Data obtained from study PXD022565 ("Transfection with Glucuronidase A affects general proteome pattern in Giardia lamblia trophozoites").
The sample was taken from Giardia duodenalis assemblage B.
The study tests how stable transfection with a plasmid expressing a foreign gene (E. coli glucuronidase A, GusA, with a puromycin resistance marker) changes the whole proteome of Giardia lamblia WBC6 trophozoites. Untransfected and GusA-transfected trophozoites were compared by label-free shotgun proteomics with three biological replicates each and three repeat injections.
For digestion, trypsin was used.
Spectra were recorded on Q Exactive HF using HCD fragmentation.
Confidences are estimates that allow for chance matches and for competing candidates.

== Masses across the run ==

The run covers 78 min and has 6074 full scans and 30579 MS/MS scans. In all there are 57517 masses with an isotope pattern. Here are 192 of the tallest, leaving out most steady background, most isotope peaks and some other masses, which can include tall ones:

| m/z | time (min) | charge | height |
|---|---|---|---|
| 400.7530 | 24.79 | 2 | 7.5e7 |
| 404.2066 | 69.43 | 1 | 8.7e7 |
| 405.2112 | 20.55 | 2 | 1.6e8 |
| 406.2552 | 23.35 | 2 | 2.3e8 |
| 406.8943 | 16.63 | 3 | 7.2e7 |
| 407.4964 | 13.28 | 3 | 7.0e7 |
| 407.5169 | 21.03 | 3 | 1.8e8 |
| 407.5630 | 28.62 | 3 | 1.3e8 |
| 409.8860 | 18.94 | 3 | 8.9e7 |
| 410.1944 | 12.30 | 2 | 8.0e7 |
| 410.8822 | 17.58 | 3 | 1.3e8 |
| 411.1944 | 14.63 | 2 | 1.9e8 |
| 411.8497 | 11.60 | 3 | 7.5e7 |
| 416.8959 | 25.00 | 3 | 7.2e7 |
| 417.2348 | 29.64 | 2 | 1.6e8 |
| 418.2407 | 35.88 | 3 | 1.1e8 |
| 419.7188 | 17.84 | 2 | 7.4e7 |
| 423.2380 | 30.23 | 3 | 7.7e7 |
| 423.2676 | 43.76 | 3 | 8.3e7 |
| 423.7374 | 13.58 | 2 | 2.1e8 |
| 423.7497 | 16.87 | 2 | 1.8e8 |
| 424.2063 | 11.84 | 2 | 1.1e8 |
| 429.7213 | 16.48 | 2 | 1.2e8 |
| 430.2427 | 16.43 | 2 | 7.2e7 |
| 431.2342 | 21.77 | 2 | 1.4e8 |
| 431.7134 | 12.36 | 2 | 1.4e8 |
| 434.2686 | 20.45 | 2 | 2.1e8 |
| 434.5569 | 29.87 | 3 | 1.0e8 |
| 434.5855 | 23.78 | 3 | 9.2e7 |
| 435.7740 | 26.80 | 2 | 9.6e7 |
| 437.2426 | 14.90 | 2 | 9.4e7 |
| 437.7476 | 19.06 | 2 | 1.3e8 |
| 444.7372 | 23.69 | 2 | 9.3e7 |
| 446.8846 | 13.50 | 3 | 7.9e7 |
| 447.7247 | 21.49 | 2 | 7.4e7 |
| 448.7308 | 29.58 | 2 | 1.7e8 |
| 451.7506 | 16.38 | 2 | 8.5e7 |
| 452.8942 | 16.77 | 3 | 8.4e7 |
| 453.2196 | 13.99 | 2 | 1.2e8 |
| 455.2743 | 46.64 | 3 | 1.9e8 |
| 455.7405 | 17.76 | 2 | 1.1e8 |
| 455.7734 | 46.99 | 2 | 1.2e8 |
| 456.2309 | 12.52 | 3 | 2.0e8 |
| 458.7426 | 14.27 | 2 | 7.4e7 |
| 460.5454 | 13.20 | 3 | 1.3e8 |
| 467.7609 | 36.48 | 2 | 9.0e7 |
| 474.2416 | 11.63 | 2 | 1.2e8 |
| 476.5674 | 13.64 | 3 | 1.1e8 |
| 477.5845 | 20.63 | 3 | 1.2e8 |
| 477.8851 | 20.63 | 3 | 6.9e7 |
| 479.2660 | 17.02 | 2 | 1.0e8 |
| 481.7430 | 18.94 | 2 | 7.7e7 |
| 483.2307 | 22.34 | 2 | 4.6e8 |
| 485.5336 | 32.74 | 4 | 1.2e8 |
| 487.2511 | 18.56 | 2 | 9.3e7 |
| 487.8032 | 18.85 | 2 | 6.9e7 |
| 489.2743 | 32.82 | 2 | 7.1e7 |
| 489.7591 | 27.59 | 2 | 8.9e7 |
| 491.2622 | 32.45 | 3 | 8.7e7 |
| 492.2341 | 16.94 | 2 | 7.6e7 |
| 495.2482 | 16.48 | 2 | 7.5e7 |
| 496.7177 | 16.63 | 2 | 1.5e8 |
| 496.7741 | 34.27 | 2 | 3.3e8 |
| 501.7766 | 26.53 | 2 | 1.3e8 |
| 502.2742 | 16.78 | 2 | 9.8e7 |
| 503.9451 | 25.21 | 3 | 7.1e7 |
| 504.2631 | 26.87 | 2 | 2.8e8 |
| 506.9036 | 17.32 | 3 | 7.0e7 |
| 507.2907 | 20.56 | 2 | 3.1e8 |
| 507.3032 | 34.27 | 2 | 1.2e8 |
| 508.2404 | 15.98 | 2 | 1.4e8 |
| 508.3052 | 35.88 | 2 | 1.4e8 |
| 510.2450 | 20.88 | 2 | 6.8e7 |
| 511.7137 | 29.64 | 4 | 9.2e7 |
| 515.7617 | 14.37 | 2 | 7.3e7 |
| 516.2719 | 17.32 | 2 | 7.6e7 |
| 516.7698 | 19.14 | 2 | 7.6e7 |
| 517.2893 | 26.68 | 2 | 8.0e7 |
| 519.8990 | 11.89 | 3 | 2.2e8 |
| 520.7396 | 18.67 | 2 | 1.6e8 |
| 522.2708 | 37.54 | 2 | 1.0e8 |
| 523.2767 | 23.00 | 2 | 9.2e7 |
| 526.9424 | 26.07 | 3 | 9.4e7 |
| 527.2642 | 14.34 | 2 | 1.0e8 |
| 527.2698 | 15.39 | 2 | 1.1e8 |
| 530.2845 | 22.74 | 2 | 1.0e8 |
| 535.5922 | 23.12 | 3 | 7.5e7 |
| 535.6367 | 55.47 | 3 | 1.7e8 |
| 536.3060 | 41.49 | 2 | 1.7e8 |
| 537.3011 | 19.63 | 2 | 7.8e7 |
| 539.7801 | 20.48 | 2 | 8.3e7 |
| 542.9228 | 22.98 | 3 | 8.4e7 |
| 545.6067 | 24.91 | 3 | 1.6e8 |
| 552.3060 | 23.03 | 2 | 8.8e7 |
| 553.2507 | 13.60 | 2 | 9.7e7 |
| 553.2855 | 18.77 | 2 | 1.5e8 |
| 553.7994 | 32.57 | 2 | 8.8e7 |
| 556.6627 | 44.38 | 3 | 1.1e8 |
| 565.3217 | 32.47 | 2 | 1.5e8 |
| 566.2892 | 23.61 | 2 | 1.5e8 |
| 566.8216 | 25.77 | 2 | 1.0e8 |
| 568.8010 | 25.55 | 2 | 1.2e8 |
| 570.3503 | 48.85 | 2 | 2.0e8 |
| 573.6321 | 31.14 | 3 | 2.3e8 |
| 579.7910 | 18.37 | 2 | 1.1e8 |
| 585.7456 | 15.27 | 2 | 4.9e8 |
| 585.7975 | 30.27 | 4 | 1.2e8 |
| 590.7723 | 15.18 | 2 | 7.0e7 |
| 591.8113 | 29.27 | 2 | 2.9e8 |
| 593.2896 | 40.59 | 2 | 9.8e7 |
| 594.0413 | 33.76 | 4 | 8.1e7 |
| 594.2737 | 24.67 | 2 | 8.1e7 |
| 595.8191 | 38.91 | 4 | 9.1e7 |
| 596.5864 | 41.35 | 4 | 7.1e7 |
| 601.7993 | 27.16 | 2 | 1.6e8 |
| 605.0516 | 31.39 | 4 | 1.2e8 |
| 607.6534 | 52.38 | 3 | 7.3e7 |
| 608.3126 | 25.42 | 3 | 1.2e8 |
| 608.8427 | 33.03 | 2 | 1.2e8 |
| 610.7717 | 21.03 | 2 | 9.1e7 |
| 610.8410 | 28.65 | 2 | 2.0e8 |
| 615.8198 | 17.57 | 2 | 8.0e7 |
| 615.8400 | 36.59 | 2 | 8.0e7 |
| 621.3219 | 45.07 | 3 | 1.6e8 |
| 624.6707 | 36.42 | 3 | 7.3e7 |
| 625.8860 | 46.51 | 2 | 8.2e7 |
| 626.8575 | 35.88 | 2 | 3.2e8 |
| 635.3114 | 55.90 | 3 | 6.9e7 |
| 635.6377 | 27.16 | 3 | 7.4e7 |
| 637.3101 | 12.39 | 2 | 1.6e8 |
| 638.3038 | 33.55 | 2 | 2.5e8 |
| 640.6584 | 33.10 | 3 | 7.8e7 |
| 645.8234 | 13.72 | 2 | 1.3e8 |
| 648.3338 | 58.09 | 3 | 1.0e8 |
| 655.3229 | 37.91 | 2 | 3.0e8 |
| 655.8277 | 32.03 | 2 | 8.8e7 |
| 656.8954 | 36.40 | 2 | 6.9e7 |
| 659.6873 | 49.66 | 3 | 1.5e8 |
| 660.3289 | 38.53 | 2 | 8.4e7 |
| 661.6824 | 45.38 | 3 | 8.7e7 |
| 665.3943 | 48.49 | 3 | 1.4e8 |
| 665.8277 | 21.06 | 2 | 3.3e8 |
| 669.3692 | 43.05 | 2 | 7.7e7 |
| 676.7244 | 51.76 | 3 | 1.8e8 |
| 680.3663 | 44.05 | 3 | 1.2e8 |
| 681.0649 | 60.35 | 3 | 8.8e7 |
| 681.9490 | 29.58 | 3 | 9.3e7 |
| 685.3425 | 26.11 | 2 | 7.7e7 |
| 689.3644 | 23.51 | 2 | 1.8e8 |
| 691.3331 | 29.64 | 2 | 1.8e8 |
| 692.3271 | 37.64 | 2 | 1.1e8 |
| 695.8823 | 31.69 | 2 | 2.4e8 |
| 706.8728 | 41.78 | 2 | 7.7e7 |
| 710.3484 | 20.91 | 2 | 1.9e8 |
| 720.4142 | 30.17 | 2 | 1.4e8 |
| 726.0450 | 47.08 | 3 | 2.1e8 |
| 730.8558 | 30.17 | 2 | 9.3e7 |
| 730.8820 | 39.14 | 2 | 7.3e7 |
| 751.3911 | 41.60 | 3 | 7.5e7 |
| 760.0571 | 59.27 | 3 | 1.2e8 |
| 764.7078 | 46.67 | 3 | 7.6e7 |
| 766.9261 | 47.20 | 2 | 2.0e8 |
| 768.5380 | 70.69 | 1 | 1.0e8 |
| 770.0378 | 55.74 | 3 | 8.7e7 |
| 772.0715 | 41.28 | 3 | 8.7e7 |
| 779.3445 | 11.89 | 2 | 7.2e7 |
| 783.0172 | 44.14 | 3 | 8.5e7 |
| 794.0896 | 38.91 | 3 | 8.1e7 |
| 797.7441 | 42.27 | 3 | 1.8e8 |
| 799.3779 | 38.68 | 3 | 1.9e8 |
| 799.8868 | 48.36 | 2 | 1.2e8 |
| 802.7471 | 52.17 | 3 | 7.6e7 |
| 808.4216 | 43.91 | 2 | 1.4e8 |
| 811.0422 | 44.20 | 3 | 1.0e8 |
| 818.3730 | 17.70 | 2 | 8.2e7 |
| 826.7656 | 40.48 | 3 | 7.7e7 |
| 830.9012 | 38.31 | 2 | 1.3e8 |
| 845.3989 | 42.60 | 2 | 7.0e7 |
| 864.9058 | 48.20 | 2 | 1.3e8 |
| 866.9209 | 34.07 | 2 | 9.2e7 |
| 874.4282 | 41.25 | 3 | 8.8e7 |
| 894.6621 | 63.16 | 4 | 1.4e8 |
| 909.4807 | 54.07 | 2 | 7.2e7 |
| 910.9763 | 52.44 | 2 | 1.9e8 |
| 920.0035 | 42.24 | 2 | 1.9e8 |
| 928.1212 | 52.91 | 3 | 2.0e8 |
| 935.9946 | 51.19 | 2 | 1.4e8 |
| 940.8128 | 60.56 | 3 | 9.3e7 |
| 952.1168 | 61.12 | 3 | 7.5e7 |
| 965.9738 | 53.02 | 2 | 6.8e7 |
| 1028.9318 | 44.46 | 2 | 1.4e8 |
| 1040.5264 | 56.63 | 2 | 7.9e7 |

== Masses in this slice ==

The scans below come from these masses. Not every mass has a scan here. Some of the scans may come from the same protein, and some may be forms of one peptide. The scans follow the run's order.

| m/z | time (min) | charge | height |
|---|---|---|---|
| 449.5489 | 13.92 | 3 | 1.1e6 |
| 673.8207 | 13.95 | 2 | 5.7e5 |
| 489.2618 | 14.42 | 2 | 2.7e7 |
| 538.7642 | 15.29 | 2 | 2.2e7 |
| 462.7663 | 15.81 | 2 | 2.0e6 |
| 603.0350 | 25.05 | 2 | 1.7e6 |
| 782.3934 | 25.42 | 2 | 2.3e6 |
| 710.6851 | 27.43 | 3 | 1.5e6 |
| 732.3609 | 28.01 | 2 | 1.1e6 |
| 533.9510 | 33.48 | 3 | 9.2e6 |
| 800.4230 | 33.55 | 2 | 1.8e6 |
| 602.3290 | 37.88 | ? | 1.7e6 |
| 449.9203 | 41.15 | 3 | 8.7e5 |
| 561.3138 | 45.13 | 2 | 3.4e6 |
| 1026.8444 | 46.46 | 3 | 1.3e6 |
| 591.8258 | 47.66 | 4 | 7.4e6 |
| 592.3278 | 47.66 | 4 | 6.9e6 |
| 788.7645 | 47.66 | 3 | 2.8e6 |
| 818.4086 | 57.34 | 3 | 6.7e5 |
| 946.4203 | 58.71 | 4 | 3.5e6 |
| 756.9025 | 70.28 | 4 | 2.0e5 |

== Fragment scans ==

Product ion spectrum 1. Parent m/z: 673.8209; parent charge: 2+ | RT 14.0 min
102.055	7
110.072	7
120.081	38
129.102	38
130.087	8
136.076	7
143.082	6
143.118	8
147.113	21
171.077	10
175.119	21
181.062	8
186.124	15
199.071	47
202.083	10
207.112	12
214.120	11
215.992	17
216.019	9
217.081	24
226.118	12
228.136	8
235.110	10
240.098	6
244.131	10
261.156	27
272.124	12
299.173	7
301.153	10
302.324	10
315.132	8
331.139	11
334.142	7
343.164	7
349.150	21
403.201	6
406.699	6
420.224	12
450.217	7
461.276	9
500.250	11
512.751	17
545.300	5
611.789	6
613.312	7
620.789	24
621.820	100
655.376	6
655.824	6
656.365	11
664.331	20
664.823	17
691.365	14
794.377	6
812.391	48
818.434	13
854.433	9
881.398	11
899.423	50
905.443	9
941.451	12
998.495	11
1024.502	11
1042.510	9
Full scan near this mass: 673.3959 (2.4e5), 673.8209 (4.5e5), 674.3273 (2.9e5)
Top hit: FSNVSPSQHTDK
How sure: 99%
Marked peaks: 899.423 -> y8, 812.391 -> y7, 120.081 -> F immonium, 129.102 -> y1-H2O, 147.113 -> y1, 349.150 -> b3, 664.823 -> p-H2O²⁺, 272.124 -> SPS internal, 207.112 -> a2, 331.139 -> b3-H2O, 998.495 -> y9, 500.250 -> y4, 244.131 -> y2-H2O, 235.110 -> b2, 301.153 -> SNV internal, 130.087 -> y1-NH3, 110.072 -> H immonium, 450.217 -> y8²⁺, 794.377 -> y7-H2O, 406.699 -> y7²⁺

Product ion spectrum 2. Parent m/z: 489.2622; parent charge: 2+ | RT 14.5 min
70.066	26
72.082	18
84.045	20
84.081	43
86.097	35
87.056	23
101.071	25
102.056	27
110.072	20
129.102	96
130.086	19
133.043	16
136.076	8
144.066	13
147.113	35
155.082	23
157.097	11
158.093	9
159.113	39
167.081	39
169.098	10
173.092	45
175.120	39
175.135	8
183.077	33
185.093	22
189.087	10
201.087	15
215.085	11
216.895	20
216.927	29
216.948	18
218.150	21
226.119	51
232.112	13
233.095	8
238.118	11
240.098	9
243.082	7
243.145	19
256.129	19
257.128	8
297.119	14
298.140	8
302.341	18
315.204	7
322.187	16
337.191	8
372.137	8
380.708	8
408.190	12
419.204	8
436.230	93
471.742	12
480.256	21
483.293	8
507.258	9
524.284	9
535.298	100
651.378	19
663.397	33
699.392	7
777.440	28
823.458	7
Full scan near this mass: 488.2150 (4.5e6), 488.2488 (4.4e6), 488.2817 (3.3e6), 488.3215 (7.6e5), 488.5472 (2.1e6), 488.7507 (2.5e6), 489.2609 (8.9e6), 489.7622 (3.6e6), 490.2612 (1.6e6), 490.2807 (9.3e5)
Top hit: EANKVNFR
How sure: 99%
Marked peaks: 535.298 -> y4, 436.230 -> y3, 173.092 -> a2, 84.081 -> K-NH3 immonium, 175.120 -> y1, 663.397 -> y5, 183.077 -> b2-H2O, 777.440 -> y6, 102.056 -> a1, 87.056 -> N immonium, 480.256 -> p-H2O²⁺, 84.045 -> E-H2O immonium, 72.082 -> V immonium, 322.187 -> y2, 201.087 -> b2, 297.119 -> b3-H2O, 158.093 -> y1-NH3, 524.284 -> b5-H2O, 380.708 -> y6-NH3²⁺, 419.204 -> y3-NH3

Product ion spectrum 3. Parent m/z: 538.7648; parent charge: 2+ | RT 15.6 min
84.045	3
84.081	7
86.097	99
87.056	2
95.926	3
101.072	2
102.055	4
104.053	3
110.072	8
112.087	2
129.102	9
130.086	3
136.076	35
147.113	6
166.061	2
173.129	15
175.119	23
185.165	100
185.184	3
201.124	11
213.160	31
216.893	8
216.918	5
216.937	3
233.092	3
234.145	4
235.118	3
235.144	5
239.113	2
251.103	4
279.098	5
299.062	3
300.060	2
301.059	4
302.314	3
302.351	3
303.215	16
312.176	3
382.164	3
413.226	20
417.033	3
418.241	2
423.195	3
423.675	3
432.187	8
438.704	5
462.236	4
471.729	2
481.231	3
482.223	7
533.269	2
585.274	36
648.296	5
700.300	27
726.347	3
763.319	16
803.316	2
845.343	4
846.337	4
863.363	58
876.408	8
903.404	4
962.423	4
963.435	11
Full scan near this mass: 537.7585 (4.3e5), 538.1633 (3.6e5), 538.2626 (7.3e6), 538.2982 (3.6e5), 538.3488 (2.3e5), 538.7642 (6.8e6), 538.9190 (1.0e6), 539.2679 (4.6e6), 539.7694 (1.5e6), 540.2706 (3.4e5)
Top hit: ISIDDDDKR
How sure: 99%
From: Mitogen-activated protein kinase (QR46_3126, A0A132NS91)
Marked peaks: 86.097 -> L/I immonium, 175.119 -> y1, 763.319 -> y6, 303.215 -> y2, 173.129 -> a2, 201.124 -> b2, 963.435 -> y8, 876.408 -> y7, 482.223 -> y8²⁺, 84.081 -> K-NH3 immonium, 438.704 -> y7²⁺, 648.296 -> y5, 382.164 -> y6²⁺, 112.087 -> R-NH3 immonium, 533.269 -> y4, 418.241 -> y3
Further peaks fit a co-eluting peptide: LVYDGDTHR [z=2] - 213.160 -> b2, 312.176 -> y2, 413.226 -> y3, 585.274 -> y5, 700.300 -> y6, 863.363 -> y7

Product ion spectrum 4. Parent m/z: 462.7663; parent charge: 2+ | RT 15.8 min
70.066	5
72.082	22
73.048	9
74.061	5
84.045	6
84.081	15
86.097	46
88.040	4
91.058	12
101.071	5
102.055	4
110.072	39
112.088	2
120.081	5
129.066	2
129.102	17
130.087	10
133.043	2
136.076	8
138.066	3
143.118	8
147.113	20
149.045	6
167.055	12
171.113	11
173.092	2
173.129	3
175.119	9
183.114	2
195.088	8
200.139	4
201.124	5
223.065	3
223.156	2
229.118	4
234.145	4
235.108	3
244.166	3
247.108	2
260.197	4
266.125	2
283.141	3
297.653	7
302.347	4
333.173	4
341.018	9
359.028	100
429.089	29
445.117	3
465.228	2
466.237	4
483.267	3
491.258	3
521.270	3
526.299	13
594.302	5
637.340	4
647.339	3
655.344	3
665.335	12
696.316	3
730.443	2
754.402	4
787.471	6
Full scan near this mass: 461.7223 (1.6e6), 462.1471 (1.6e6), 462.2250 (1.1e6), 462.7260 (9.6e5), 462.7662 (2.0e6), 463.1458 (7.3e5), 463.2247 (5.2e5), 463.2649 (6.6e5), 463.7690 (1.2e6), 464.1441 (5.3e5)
Top hit: HGASLQAIK
How sure: 99%
Marked peaks: 86.097 -> L/I immonium, 110.072 -> H immonium, 147.113 -> y1, 129.102 -> y1-H2O, 84.081 -> K-NH3 immonium, 665.335 -> b7, 130.087 -> y1-NH3, 195.088 -> b2, 297.653 -> b6²⁺, 84.045 -> Q-NH3 immonium, 787.471 -> y8, 594.302 -> b6, 101.071 -> Q immonium, 637.340 -> a7, 260.197 -> y2, 466.237 -> b5, 333.173 -> b7²⁺, 266.125 -> b3, 730.443 -> y7

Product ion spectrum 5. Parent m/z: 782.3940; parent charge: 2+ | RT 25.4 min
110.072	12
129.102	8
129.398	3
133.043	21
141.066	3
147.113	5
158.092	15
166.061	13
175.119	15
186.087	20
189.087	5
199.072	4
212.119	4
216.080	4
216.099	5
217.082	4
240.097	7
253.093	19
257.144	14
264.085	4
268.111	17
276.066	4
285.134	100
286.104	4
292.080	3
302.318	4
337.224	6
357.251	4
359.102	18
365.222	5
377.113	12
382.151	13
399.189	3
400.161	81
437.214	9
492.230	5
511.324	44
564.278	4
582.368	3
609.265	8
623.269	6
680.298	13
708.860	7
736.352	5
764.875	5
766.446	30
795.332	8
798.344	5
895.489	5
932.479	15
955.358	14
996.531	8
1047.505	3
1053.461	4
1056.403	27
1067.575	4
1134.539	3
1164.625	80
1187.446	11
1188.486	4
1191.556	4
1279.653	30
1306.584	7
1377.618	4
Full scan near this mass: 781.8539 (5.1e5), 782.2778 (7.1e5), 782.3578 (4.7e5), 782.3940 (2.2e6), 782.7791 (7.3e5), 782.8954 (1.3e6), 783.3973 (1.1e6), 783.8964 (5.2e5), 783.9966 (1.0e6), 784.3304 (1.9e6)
Top hit: FHDPATEPSAPGPIK
How sure: 99%
From: Mitogen-activated protein kinase (QR46_3126, A0A132NS91)
Marked peaks: 285.134 -> b2, 400.161 -> b3, 1164.625 -> y12, 511.324 -> y5, 1279.653 -> y13, 766.446 -> y8, 253.093 -> HD internal, 382.151 -> b3-H2O, 110.072 -> H immonium, 996.531 -> y10, 129.102 -> y1-H2O, 708.860 -> y14²⁺, 798.344 -> b7, 895.489 -> y9, 147.113 -> y1, 1067.575 -> y11, 1053.461 -> b10, 357.251 -> y3, 399.189 -> PATE internal
Further peaks fit a co-eluting peptide: NAADGSDPVLMESEK [z=2] - 186.087 -> b2, 492.230 -> y4, 623.269 -> y5, 736.352 -> y6, 932.479 -> y8, 1047.505 -> y9, 1134.539 -> y10, 1191.556 -> y11, 1306.584 -> y12, 1377.618 -> y13

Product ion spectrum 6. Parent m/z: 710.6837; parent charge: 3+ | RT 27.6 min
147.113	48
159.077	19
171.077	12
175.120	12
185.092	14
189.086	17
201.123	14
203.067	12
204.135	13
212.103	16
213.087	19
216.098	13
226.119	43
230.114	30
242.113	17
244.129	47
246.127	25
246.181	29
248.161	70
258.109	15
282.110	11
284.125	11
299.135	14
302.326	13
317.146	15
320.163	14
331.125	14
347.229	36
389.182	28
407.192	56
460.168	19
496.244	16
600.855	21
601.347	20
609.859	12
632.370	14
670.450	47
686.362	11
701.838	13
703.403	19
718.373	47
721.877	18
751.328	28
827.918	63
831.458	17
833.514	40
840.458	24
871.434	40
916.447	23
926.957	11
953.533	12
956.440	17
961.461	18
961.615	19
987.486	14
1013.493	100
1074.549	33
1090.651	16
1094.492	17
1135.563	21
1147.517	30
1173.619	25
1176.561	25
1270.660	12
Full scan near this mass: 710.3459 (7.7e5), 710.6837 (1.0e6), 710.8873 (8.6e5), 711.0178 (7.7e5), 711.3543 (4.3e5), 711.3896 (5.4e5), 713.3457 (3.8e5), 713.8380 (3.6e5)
Top hit: ASTQSPDATSTELHAASVEVK at M+1
How sure: 99%
Marked peaks: 827.918 -> y16²⁺, 147.113 -> y1, 871.434 -> y17²⁺, 230.114 -> AAS internal, 246.181 -> y2, 840.458 -> y8, 703.403 -> y7, 159.077 -> b2, 721.877 -> y14²⁺, 242.113 -> b3-H2O, 212.103 -> AAS-H2O internal, 317.146 -> STQ internal, 632.370 -> y6, 299.135 -> STQ-H2O internal, 953.533 -> y9, 1270.660 -> y12, 686.362 -> y13²⁺, 926.957 -> y18-NH3²⁺, 284.125 -> PDA internal

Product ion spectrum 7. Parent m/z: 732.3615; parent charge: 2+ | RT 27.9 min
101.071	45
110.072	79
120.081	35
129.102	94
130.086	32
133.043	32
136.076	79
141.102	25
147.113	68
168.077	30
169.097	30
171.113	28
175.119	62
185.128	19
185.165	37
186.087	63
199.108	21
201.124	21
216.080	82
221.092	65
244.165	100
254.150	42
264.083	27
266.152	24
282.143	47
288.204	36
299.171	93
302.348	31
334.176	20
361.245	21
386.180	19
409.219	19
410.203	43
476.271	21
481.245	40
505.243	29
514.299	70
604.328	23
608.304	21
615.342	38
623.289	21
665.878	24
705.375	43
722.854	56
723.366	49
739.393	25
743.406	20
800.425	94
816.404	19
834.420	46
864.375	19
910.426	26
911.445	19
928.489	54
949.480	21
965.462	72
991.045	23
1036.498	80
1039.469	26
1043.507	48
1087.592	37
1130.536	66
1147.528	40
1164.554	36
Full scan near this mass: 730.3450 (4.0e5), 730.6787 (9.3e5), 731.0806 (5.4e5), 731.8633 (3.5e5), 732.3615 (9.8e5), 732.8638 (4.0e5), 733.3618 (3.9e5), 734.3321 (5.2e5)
Top hit: YGLSDQGQTPEIR
How sure: 99%
Marked peaks: 800.425 -> y7, 136.076 -> Y immonium, 514.299 -> y4, 1130.536 -> y10, 221.092 -> b2, 175.119 -> y1, 928.489 -> y8, 723.366 -> p-H2O²⁺, 1043.507 -> y9, 101.071 -> Q immonium, 615.342 -> y5, 288.204 -> y2, 743.406 -> y6, 334.176 -> b3
Further peaks fit a co-eluting peptide: QGIQAMETQDTLK [z=2] - 147.113 -> y1, 186.087 -> b2, 299.171 -> b3, 361.245 -> y3, 476.271 -> y4, 604.328 -> y5, 705.375 -> y6, 834.420 -> y7, 965.462 -> y8, 1036.498 -> y9, 1164.554 -> y10

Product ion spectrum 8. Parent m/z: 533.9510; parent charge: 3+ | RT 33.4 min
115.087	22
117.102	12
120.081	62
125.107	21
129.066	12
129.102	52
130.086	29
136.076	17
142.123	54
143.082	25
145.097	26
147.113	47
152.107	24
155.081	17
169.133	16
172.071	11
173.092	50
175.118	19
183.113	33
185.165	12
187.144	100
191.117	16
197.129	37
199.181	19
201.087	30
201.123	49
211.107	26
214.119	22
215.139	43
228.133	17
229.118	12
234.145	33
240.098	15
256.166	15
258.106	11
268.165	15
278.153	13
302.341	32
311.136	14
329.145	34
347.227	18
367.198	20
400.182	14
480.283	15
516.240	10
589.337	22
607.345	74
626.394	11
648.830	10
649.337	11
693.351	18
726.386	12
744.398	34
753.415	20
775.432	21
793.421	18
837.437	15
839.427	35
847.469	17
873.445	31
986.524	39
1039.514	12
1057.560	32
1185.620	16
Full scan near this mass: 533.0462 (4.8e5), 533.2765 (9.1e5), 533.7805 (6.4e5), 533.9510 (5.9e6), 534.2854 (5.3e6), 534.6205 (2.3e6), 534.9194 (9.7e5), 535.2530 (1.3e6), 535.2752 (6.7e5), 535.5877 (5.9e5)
Top hit: LTAEQALEHPYLSK
How sure: 99%
From: Mitogen-activated protein kinase (QR46_3126, A0A132NS91)
Marked peaks: 187.144 -> a2, 607.345 -> y5, 129.102 -> y1-H2O, 173.092 -> TA internal, 201.123 -> LS internal, 147.113 -> y1, 215.139 -> b2, 986.524 -> y8, 197.129 -> b2-H2O, 329.145 -> AEQ internal, 744.398 -> y6, 183.113 -> LS-H2O internal, 234.145 -> y2, 1057.560 -> y9, 873.445 -> y7, 201.087 -> AE internal, 130.086 -> y1-NH3, 145.097 -> TA-CO internal, 589.337 -> y5-H2O, 693.351 -> y12²⁺, 347.227 -> y3, 136.076 -> Y immonium, 155.081 -> TA-H2O internal, 1185.620 -> y10, 268.165 -> b3-H2O, 240.098 -> EQ-H2O internal, 400.182 -> AEQA internal, 311.136 -> AEQ-H2O internal, 726.386 -> y6-H2O, 258.106 -> EQ internal, 649.337 -> y11-H2O²⁺ M+1, 648.830 -> y11-H2O²⁺

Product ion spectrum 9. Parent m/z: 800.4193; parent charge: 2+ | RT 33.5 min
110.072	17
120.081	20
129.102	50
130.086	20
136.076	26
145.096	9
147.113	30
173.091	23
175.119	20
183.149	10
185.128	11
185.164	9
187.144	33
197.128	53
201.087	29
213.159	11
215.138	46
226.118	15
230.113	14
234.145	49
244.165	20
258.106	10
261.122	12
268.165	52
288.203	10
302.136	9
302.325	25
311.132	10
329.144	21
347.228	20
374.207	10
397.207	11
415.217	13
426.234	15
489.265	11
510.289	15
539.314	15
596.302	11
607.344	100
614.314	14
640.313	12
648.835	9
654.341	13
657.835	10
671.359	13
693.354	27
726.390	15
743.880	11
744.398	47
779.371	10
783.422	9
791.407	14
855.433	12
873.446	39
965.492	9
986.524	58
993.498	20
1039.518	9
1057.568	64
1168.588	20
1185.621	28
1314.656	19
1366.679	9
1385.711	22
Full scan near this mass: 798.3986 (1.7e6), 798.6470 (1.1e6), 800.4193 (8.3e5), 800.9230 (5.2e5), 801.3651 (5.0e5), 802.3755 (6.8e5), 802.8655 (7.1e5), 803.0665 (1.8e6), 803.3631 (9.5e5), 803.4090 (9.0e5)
Same neutral mass as scan 8, at another charge and at about the same time. Shared peaks include that scan's y3, y5, y6, y7, y8, y9, y10 and y12²⁺.
Top hit: LTAEQALEHPYLSK
How sure: 99%
From: Mitogen-activated protein kinase (QR46_3126, A0A132NS91)
Marked peaks: 607.344 -> y5, 1057.568 -> y9, 986.524 -> y8, 197.128 -> b2-H2O, 268.165 -> b3-H2O, 129.102 -> y1-H2O, 234.145 -> y2, 744.398 -> y6, 215.138 -> b2, 873.446 -> y7, 187.144 -> a2, 147.113 -> y1, 201.087 -> AE internal, 1185.621 -> y10, 693.354 -> y12²⁺, 136.076 -> Y immonium, 173.091 -> TA internal, 1385.711 -> y12, 329.144 -> AEQ internal, 993.498 -> b9, 347.228 -> y3, 1168.588 -> y10-NH3, 130.086 -> y1-NH3, 1314.656 -> y11, 110.072 -> H immonium, 726.390 -> y6-H2O, 510.289 -> y4, 614.314 -> b6, 791.407 -> p-H2O²⁺, 230.113 -> EQ-CO internal, 415.217 -> b4, 261.122 -> PY internal, 855.433 -> y7-H2O, 596.302 -> b6-H2O, 185.128 -> AL internal, 397.207 -> b4-H2O, 743.880 -> y13²⁺, 374.207 -> PYL internal, 258.106 -> EQ internal, 311.132 -> AEQ-H2O internal, 657.835 -> y11²⁺, 145.096 -> TA-CO internal, 648.835 -> y11-H2O²⁺, 302.136 -> TAE internal

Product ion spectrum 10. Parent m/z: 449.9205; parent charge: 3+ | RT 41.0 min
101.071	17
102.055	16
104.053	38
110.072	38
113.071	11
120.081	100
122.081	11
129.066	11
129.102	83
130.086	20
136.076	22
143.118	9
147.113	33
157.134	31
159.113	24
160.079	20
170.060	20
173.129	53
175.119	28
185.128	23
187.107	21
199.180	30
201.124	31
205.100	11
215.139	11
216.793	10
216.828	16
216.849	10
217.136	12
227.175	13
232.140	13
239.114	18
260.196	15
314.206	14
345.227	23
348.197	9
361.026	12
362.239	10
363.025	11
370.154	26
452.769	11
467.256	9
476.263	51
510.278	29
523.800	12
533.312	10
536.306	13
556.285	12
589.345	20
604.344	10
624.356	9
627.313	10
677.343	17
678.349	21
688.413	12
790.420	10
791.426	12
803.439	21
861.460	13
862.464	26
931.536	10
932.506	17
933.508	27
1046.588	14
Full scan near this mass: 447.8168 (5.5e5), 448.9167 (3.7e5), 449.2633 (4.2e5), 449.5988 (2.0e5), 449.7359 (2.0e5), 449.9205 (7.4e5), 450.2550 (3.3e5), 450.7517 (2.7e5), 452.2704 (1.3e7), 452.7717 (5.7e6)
Top hit: MTALKDVIMLGR
How sure: 99%
Marked peaks: 476.263 -> y4, 104.053 -> M immonium, 175.119 -> y1, 345.227 -> y3, 803.439 -> y7, 589.345 -> y5, 232.140 -> y2, 688.413 -> y6, 205.100 -> a2, 931.536 -> y8
Further peaks fit a co-eluting peptide: VSILAAIDEASKK [z=3] - 147.113 -> y1, 187.107 -> b2, 362.239 -> y3, 677.343 -> y6, 861.460 -> y8, 932.506 -> y9

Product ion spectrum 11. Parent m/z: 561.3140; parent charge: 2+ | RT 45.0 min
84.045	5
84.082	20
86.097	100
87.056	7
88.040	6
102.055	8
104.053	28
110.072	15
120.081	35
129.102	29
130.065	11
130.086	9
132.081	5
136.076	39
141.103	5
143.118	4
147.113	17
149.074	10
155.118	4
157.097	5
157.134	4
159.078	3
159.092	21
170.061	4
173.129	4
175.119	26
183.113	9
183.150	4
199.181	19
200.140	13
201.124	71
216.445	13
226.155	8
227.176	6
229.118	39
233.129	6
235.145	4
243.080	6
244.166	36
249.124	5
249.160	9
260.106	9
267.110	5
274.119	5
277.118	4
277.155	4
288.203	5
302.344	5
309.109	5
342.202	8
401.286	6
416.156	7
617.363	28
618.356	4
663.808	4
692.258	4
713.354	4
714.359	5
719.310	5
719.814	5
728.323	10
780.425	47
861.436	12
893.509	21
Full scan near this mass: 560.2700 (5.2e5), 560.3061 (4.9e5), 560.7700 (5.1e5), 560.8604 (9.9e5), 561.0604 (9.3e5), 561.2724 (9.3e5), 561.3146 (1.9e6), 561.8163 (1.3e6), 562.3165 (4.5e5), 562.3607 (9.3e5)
Top hit: DLLYSEILR
How sure: 99%
From: Mitogen-activated protein kinase (QR46_3126, A0A132NS91)
Marked peaks: 86.097 -> L/I immonium, 201.124 -> a2, 780.425 -> y6, 136.076 -> Y immonium, 229.118 -> b2, 617.363 -> y5, 175.119 -> y1, 893.509 -> y7, 199.181 -> LL-CO internal, 249.160 -> LY-CO internal, 342.202 -> b3, 102.055 -> E immonium, 88.040 -> a1, 401.286 -> y3, 227.176 -> LL internal, 84.045 -> E-H2O immonium, 288.203 -> y2, 277.155 -> LY internal

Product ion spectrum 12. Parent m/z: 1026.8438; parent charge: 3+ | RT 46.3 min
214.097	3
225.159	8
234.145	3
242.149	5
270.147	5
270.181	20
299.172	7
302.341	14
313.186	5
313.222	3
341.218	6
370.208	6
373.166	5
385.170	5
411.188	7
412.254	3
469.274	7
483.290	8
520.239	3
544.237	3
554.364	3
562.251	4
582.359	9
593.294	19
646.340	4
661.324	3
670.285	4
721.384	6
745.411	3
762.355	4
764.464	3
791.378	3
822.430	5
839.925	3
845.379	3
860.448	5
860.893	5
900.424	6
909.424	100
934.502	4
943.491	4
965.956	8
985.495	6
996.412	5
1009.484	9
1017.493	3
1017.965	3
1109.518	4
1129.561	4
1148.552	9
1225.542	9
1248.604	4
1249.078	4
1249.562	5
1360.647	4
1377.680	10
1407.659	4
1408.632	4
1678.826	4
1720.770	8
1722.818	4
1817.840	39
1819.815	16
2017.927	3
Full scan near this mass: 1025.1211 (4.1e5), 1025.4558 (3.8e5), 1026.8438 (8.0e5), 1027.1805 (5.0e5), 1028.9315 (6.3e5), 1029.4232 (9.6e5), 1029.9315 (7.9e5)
Top hit: VAVAQLYDTVSLPPTDC[Carbamidomethyl]VYYTKPYGEK at M+1
How sure: 99%
Marked peaks: 909.424 -> y15²⁺, 1817.840 -> y15, 270.181 -> b3, 593.294 -> y5, 1009.484 -> y17²⁺, 1148.552 -> y9, 582.359 -> b6, 965.956 -> y16²⁺, 1720.770 -> y14, 411.188 -> PPTD internal, 299.172 -> VAQ internal, 469.274 -> b5, 341.218 -> b4, 370.208 -> AVAQ internal, 721.384 -> y6, 900.424 -> y15-H2O²⁺, 985.495 -> y8, 822.430 -> y7, 860.448 -> b8, 860.893 -> y14²⁺, 242.149 -> QL internal, 313.186 -> AQL internal, 943.491 -> b9-H2O, 1360.647 -> y23-NH3²⁺, 1248.604 -> y21²⁺, 670.285 -> PPTDC[Carbamidomethyl]V internal, 1407.659 -> y11, 520.239 -> QLYD internal, 554.364 -> a6, 313.222 -> a4, 412.254 -> VAQL internal, 745.411 -> b7, 2017.927 -> y17

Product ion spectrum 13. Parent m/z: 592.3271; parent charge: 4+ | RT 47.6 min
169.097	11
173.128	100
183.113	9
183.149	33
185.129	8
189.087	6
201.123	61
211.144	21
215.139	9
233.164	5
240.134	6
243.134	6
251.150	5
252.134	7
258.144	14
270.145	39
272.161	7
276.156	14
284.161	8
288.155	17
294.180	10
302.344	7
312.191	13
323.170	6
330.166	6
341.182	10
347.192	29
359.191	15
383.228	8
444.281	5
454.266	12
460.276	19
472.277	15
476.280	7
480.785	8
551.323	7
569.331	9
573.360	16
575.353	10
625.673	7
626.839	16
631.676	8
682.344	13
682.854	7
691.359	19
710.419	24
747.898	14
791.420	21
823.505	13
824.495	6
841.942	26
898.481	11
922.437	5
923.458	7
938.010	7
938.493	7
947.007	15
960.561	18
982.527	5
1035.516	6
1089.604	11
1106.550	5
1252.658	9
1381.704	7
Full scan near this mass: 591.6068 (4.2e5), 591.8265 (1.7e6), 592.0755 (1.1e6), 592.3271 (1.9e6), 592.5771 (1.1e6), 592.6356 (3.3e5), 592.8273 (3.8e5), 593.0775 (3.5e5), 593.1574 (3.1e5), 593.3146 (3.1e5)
Top hit: LSSIAPLTSLEYEHLHLLAEK at M+2
How sure: 99%
From: Pyruvate kinase (QR46_2469, A0A132NTY8)
Marked peaks: 173.128 -> a2, 201.123 -> b2, 270.145 -> b3-H2O, 183.149 -> PL-CO internal, 347.192 -> y3, 841.942 -> y14²⁺, 710.419 -> y6, 211.144 -> PL internal, 791.420 -> y13²⁺, 691.359 -> y11²⁺, 460.276 -> y4, 960.561 -> y8, 288.155 -> b3, 573.360 -> y5, 626.839 -> y10²⁺, 359.191 -> SSIA internal, 472.277 -> b5, 947.007 -> y16²⁺, 258.144 -> y2-H2O, 276.156 -> y2, 747.898 -> y12²⁺, 823.505 -> y7, 312.191 -> PLT internal, 454.266 -> b5-H2O, 898.481 -> y15²⁺, 169.097 -> AP internal, 1089.604 -> y9, 294.180 -> PLT-H2O internal, 183.113 -> b2-H2O, 1252.658 -> y10, 215.139 -> LT internal, 569.331 -> b6, 631.676 -> y16³⁺, 480.785 -> y8²⁺, 383.228 -> b4-H2O, 185.129 -> IA internal, 272.161 -> SIA internal, 938.010 -> y16-H2O²⁺, 1381.704 -> y11, 938.493 -> y16-NH3²⁺, 551.323 -> b6-H2O, 189.087 -> TS internal, 243.134 -> LE internal, 330.166 -> y3-NH3, 982.527 -> y17²⁺, 251.150 -> HL internal, 444.281 -> a5

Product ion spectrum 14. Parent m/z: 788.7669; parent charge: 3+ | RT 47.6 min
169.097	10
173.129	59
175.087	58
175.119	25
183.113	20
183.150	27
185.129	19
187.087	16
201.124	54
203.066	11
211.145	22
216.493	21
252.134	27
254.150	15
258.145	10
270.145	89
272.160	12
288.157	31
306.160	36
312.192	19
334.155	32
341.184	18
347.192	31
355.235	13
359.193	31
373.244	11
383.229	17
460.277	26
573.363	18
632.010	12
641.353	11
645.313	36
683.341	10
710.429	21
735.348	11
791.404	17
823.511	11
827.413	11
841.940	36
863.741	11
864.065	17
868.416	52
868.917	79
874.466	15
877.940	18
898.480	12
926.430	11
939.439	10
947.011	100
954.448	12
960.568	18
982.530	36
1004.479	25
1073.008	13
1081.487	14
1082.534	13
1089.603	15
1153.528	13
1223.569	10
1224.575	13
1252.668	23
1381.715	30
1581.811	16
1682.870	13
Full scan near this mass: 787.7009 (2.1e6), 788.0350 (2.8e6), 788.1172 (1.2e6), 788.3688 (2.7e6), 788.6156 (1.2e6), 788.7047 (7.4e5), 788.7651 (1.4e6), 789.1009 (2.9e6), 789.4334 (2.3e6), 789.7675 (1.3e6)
Top hit: LSSIAPLTSLEYEHLHLLAEK
How sure: 99%
From: Pyruvate kinase (QR46_2469, A0A132NTY8)
Marked peaks: 947.011 -> y16²⁺, 270.145 -> b3-H2O, 173.129 -> a2, 201.124 -> b2, 841.940 -> y14²⁺, 982.530 -> y17²⁺, 288.157 -> b3, 359.193 -> SSIA internal, 347.192 -> y3, 1381.715 -> y11, 183.150 -> PL-CO internal, 460.277 -> y4, 1252.668 -> y10, 211.145 -> PL internal, 710.429 -> y6, 183.113 -> b2-H2O, 312.192 -> PLT internal, 185.129 -> IA internal, 960.568 -> y8, 573.363 -> y5, 383.229 -> b4-H2O, 791.404 -> y13²⁺, 1581.811 -> y13, 254.150 -> SIA-H2O internal, 1089.603 -> y9, 1682.870 -> y14, 272.160 -> SIA internal, 898.480 -> y15²⁺, 823.511 -> y7, 641.353 -> PLTSLE internal, 169.097 -> AP internal, 258.145 -> y2-H2O

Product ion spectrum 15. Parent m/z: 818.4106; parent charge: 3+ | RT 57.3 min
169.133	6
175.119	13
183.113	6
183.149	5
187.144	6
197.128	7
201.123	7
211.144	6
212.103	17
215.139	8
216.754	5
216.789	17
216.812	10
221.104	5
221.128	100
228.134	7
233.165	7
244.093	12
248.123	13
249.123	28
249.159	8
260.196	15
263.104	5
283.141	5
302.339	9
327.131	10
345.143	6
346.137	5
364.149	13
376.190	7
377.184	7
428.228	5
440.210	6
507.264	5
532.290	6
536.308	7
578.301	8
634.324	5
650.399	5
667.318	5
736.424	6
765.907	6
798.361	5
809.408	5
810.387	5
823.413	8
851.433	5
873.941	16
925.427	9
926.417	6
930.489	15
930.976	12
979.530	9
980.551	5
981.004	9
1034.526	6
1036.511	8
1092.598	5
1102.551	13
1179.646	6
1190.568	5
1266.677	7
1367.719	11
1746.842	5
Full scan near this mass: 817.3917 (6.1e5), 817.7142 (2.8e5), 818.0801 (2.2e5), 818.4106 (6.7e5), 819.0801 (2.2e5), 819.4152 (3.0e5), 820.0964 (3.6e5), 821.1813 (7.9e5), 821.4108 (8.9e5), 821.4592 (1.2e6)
Top hit: TFDQTLTDYTSSIKDSIFELK at M+1
How sure: 99%
Marked peaks: 221.128 -> a2, 249.123 -> b2, 873.941 -> y15²⁺, 930.489 -> y16²⁺, 260.196 -> y2, 1102.551 -> y19²⁺, 364.149 -> b3, 244.093 -> DQ internal, 1367.719 -> y12, 327.131 -> DQT-H2O internal, 981.004 -> y17²⁺, 979.530 -> y8, 215.139 -> TL internal, 823.413 -> y14²⁺, 1036.511 -> y18-NH3²⁺, 197.128 -> TL-H2O internal, 1266.677 -> y11, 536.308 -> y4, 201.123 -> SI internal, 736.424 -> y6, 345.143 -> DQT internal, 183.113 -> SI-H2O internal, 1179.646 -> y10, 187.144 -> TL-CO internal, 765.907 -> y13²⁺, 263.104 -> FD internal, 346.137 -> b3-H2O

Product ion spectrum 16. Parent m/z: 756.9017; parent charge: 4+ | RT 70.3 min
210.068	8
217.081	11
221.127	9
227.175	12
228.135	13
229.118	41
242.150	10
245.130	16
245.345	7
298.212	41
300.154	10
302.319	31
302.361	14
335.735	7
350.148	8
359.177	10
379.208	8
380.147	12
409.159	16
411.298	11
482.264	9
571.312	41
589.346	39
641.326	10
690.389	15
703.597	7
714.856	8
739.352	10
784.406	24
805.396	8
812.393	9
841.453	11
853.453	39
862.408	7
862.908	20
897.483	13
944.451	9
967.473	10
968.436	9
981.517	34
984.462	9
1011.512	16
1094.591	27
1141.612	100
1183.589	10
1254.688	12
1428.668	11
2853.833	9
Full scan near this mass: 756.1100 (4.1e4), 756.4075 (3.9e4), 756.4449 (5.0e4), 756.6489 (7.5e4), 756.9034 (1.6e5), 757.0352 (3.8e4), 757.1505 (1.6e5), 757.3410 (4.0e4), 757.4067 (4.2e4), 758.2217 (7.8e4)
Top hit: DILNMIPHDYPLSFILPFITNSIGHR at M+1
How sure: 60%
Marked peaks: 1141.612 -> y10, 229.118 -> b2, 571.312 -> y10²⁺, 981.517 -> b17-H2O²⁺, 784.406 -> y7, 897.483 -> y8, 1254.688 -> y11, 359.177 -> LNM internal, 350.148 -> PHD internal

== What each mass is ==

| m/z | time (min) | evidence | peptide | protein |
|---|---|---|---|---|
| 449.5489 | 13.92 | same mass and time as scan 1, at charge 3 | FSNVSPSQHTDK | - |
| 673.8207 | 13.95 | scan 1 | FSNVSPSQHTDK | - |
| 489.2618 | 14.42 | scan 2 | EANKVNFR | - |
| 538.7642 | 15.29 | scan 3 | ISIDDDDKR | Mitogen-activated protein kinase (A0A132NS91) |
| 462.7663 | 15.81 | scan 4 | HGASLQAIK | - |
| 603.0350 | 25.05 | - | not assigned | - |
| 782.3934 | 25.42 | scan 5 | FHDPATEPSAPGPIK | Mitogen-activated protein kinase (A0A132NS91) |
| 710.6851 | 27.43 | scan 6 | ASTQSPDATSTELHAASVEVK at M+1 | - |
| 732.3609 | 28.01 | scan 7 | YGLSDQGQTPEIR | - |
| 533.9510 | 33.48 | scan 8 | LTAEQALEHPYLSK | Mitogen-activated protein kinase (A0A132NS91) |
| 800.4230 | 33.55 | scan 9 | LTAEQALEHPYLSK | Mitogen-activated protein kinase (A0A132NS91) |
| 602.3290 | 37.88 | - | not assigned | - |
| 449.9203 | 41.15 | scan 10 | MTALKDVIMLGR | - |
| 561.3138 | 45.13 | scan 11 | DLLYSEILR | Mitogen-activated protein kinase (A0A132NS91) |
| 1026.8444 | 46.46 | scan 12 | VAVAQLYDTVSLPPTDC[Carbamidomethyl]VYYTKPYGEK at M+1 | - |
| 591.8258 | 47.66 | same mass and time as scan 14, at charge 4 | LSSIAPLTSLEYEHLHLLAEK | Pyruvate kinase (A0A132NTY8) |
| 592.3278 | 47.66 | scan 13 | LSSIAPLTSLEYEHLHLLAEK at M+2 | Pyruvate kinase (A0A132NTY8) |
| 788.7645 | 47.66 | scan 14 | LSSIAPLTSLEYEHLHLLAEK | Pyruvate kinase (A0A132NTY8) |
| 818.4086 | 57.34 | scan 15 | TFDQTLTDYTSSIKDSIFELK at M+1 | - |
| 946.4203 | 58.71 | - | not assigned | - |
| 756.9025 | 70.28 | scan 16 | DILNMIPHDYPLSFILPFITNSIGHR at M+1 (uncertain) | - |

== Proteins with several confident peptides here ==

- Scans 3, 5, 8, 9 and 11: 4 peptides of Mitogen-activated protein kinase (QR46_3126, A0A132NS91). These scans cover residues 295-332 and 339-347 of its 361 residues.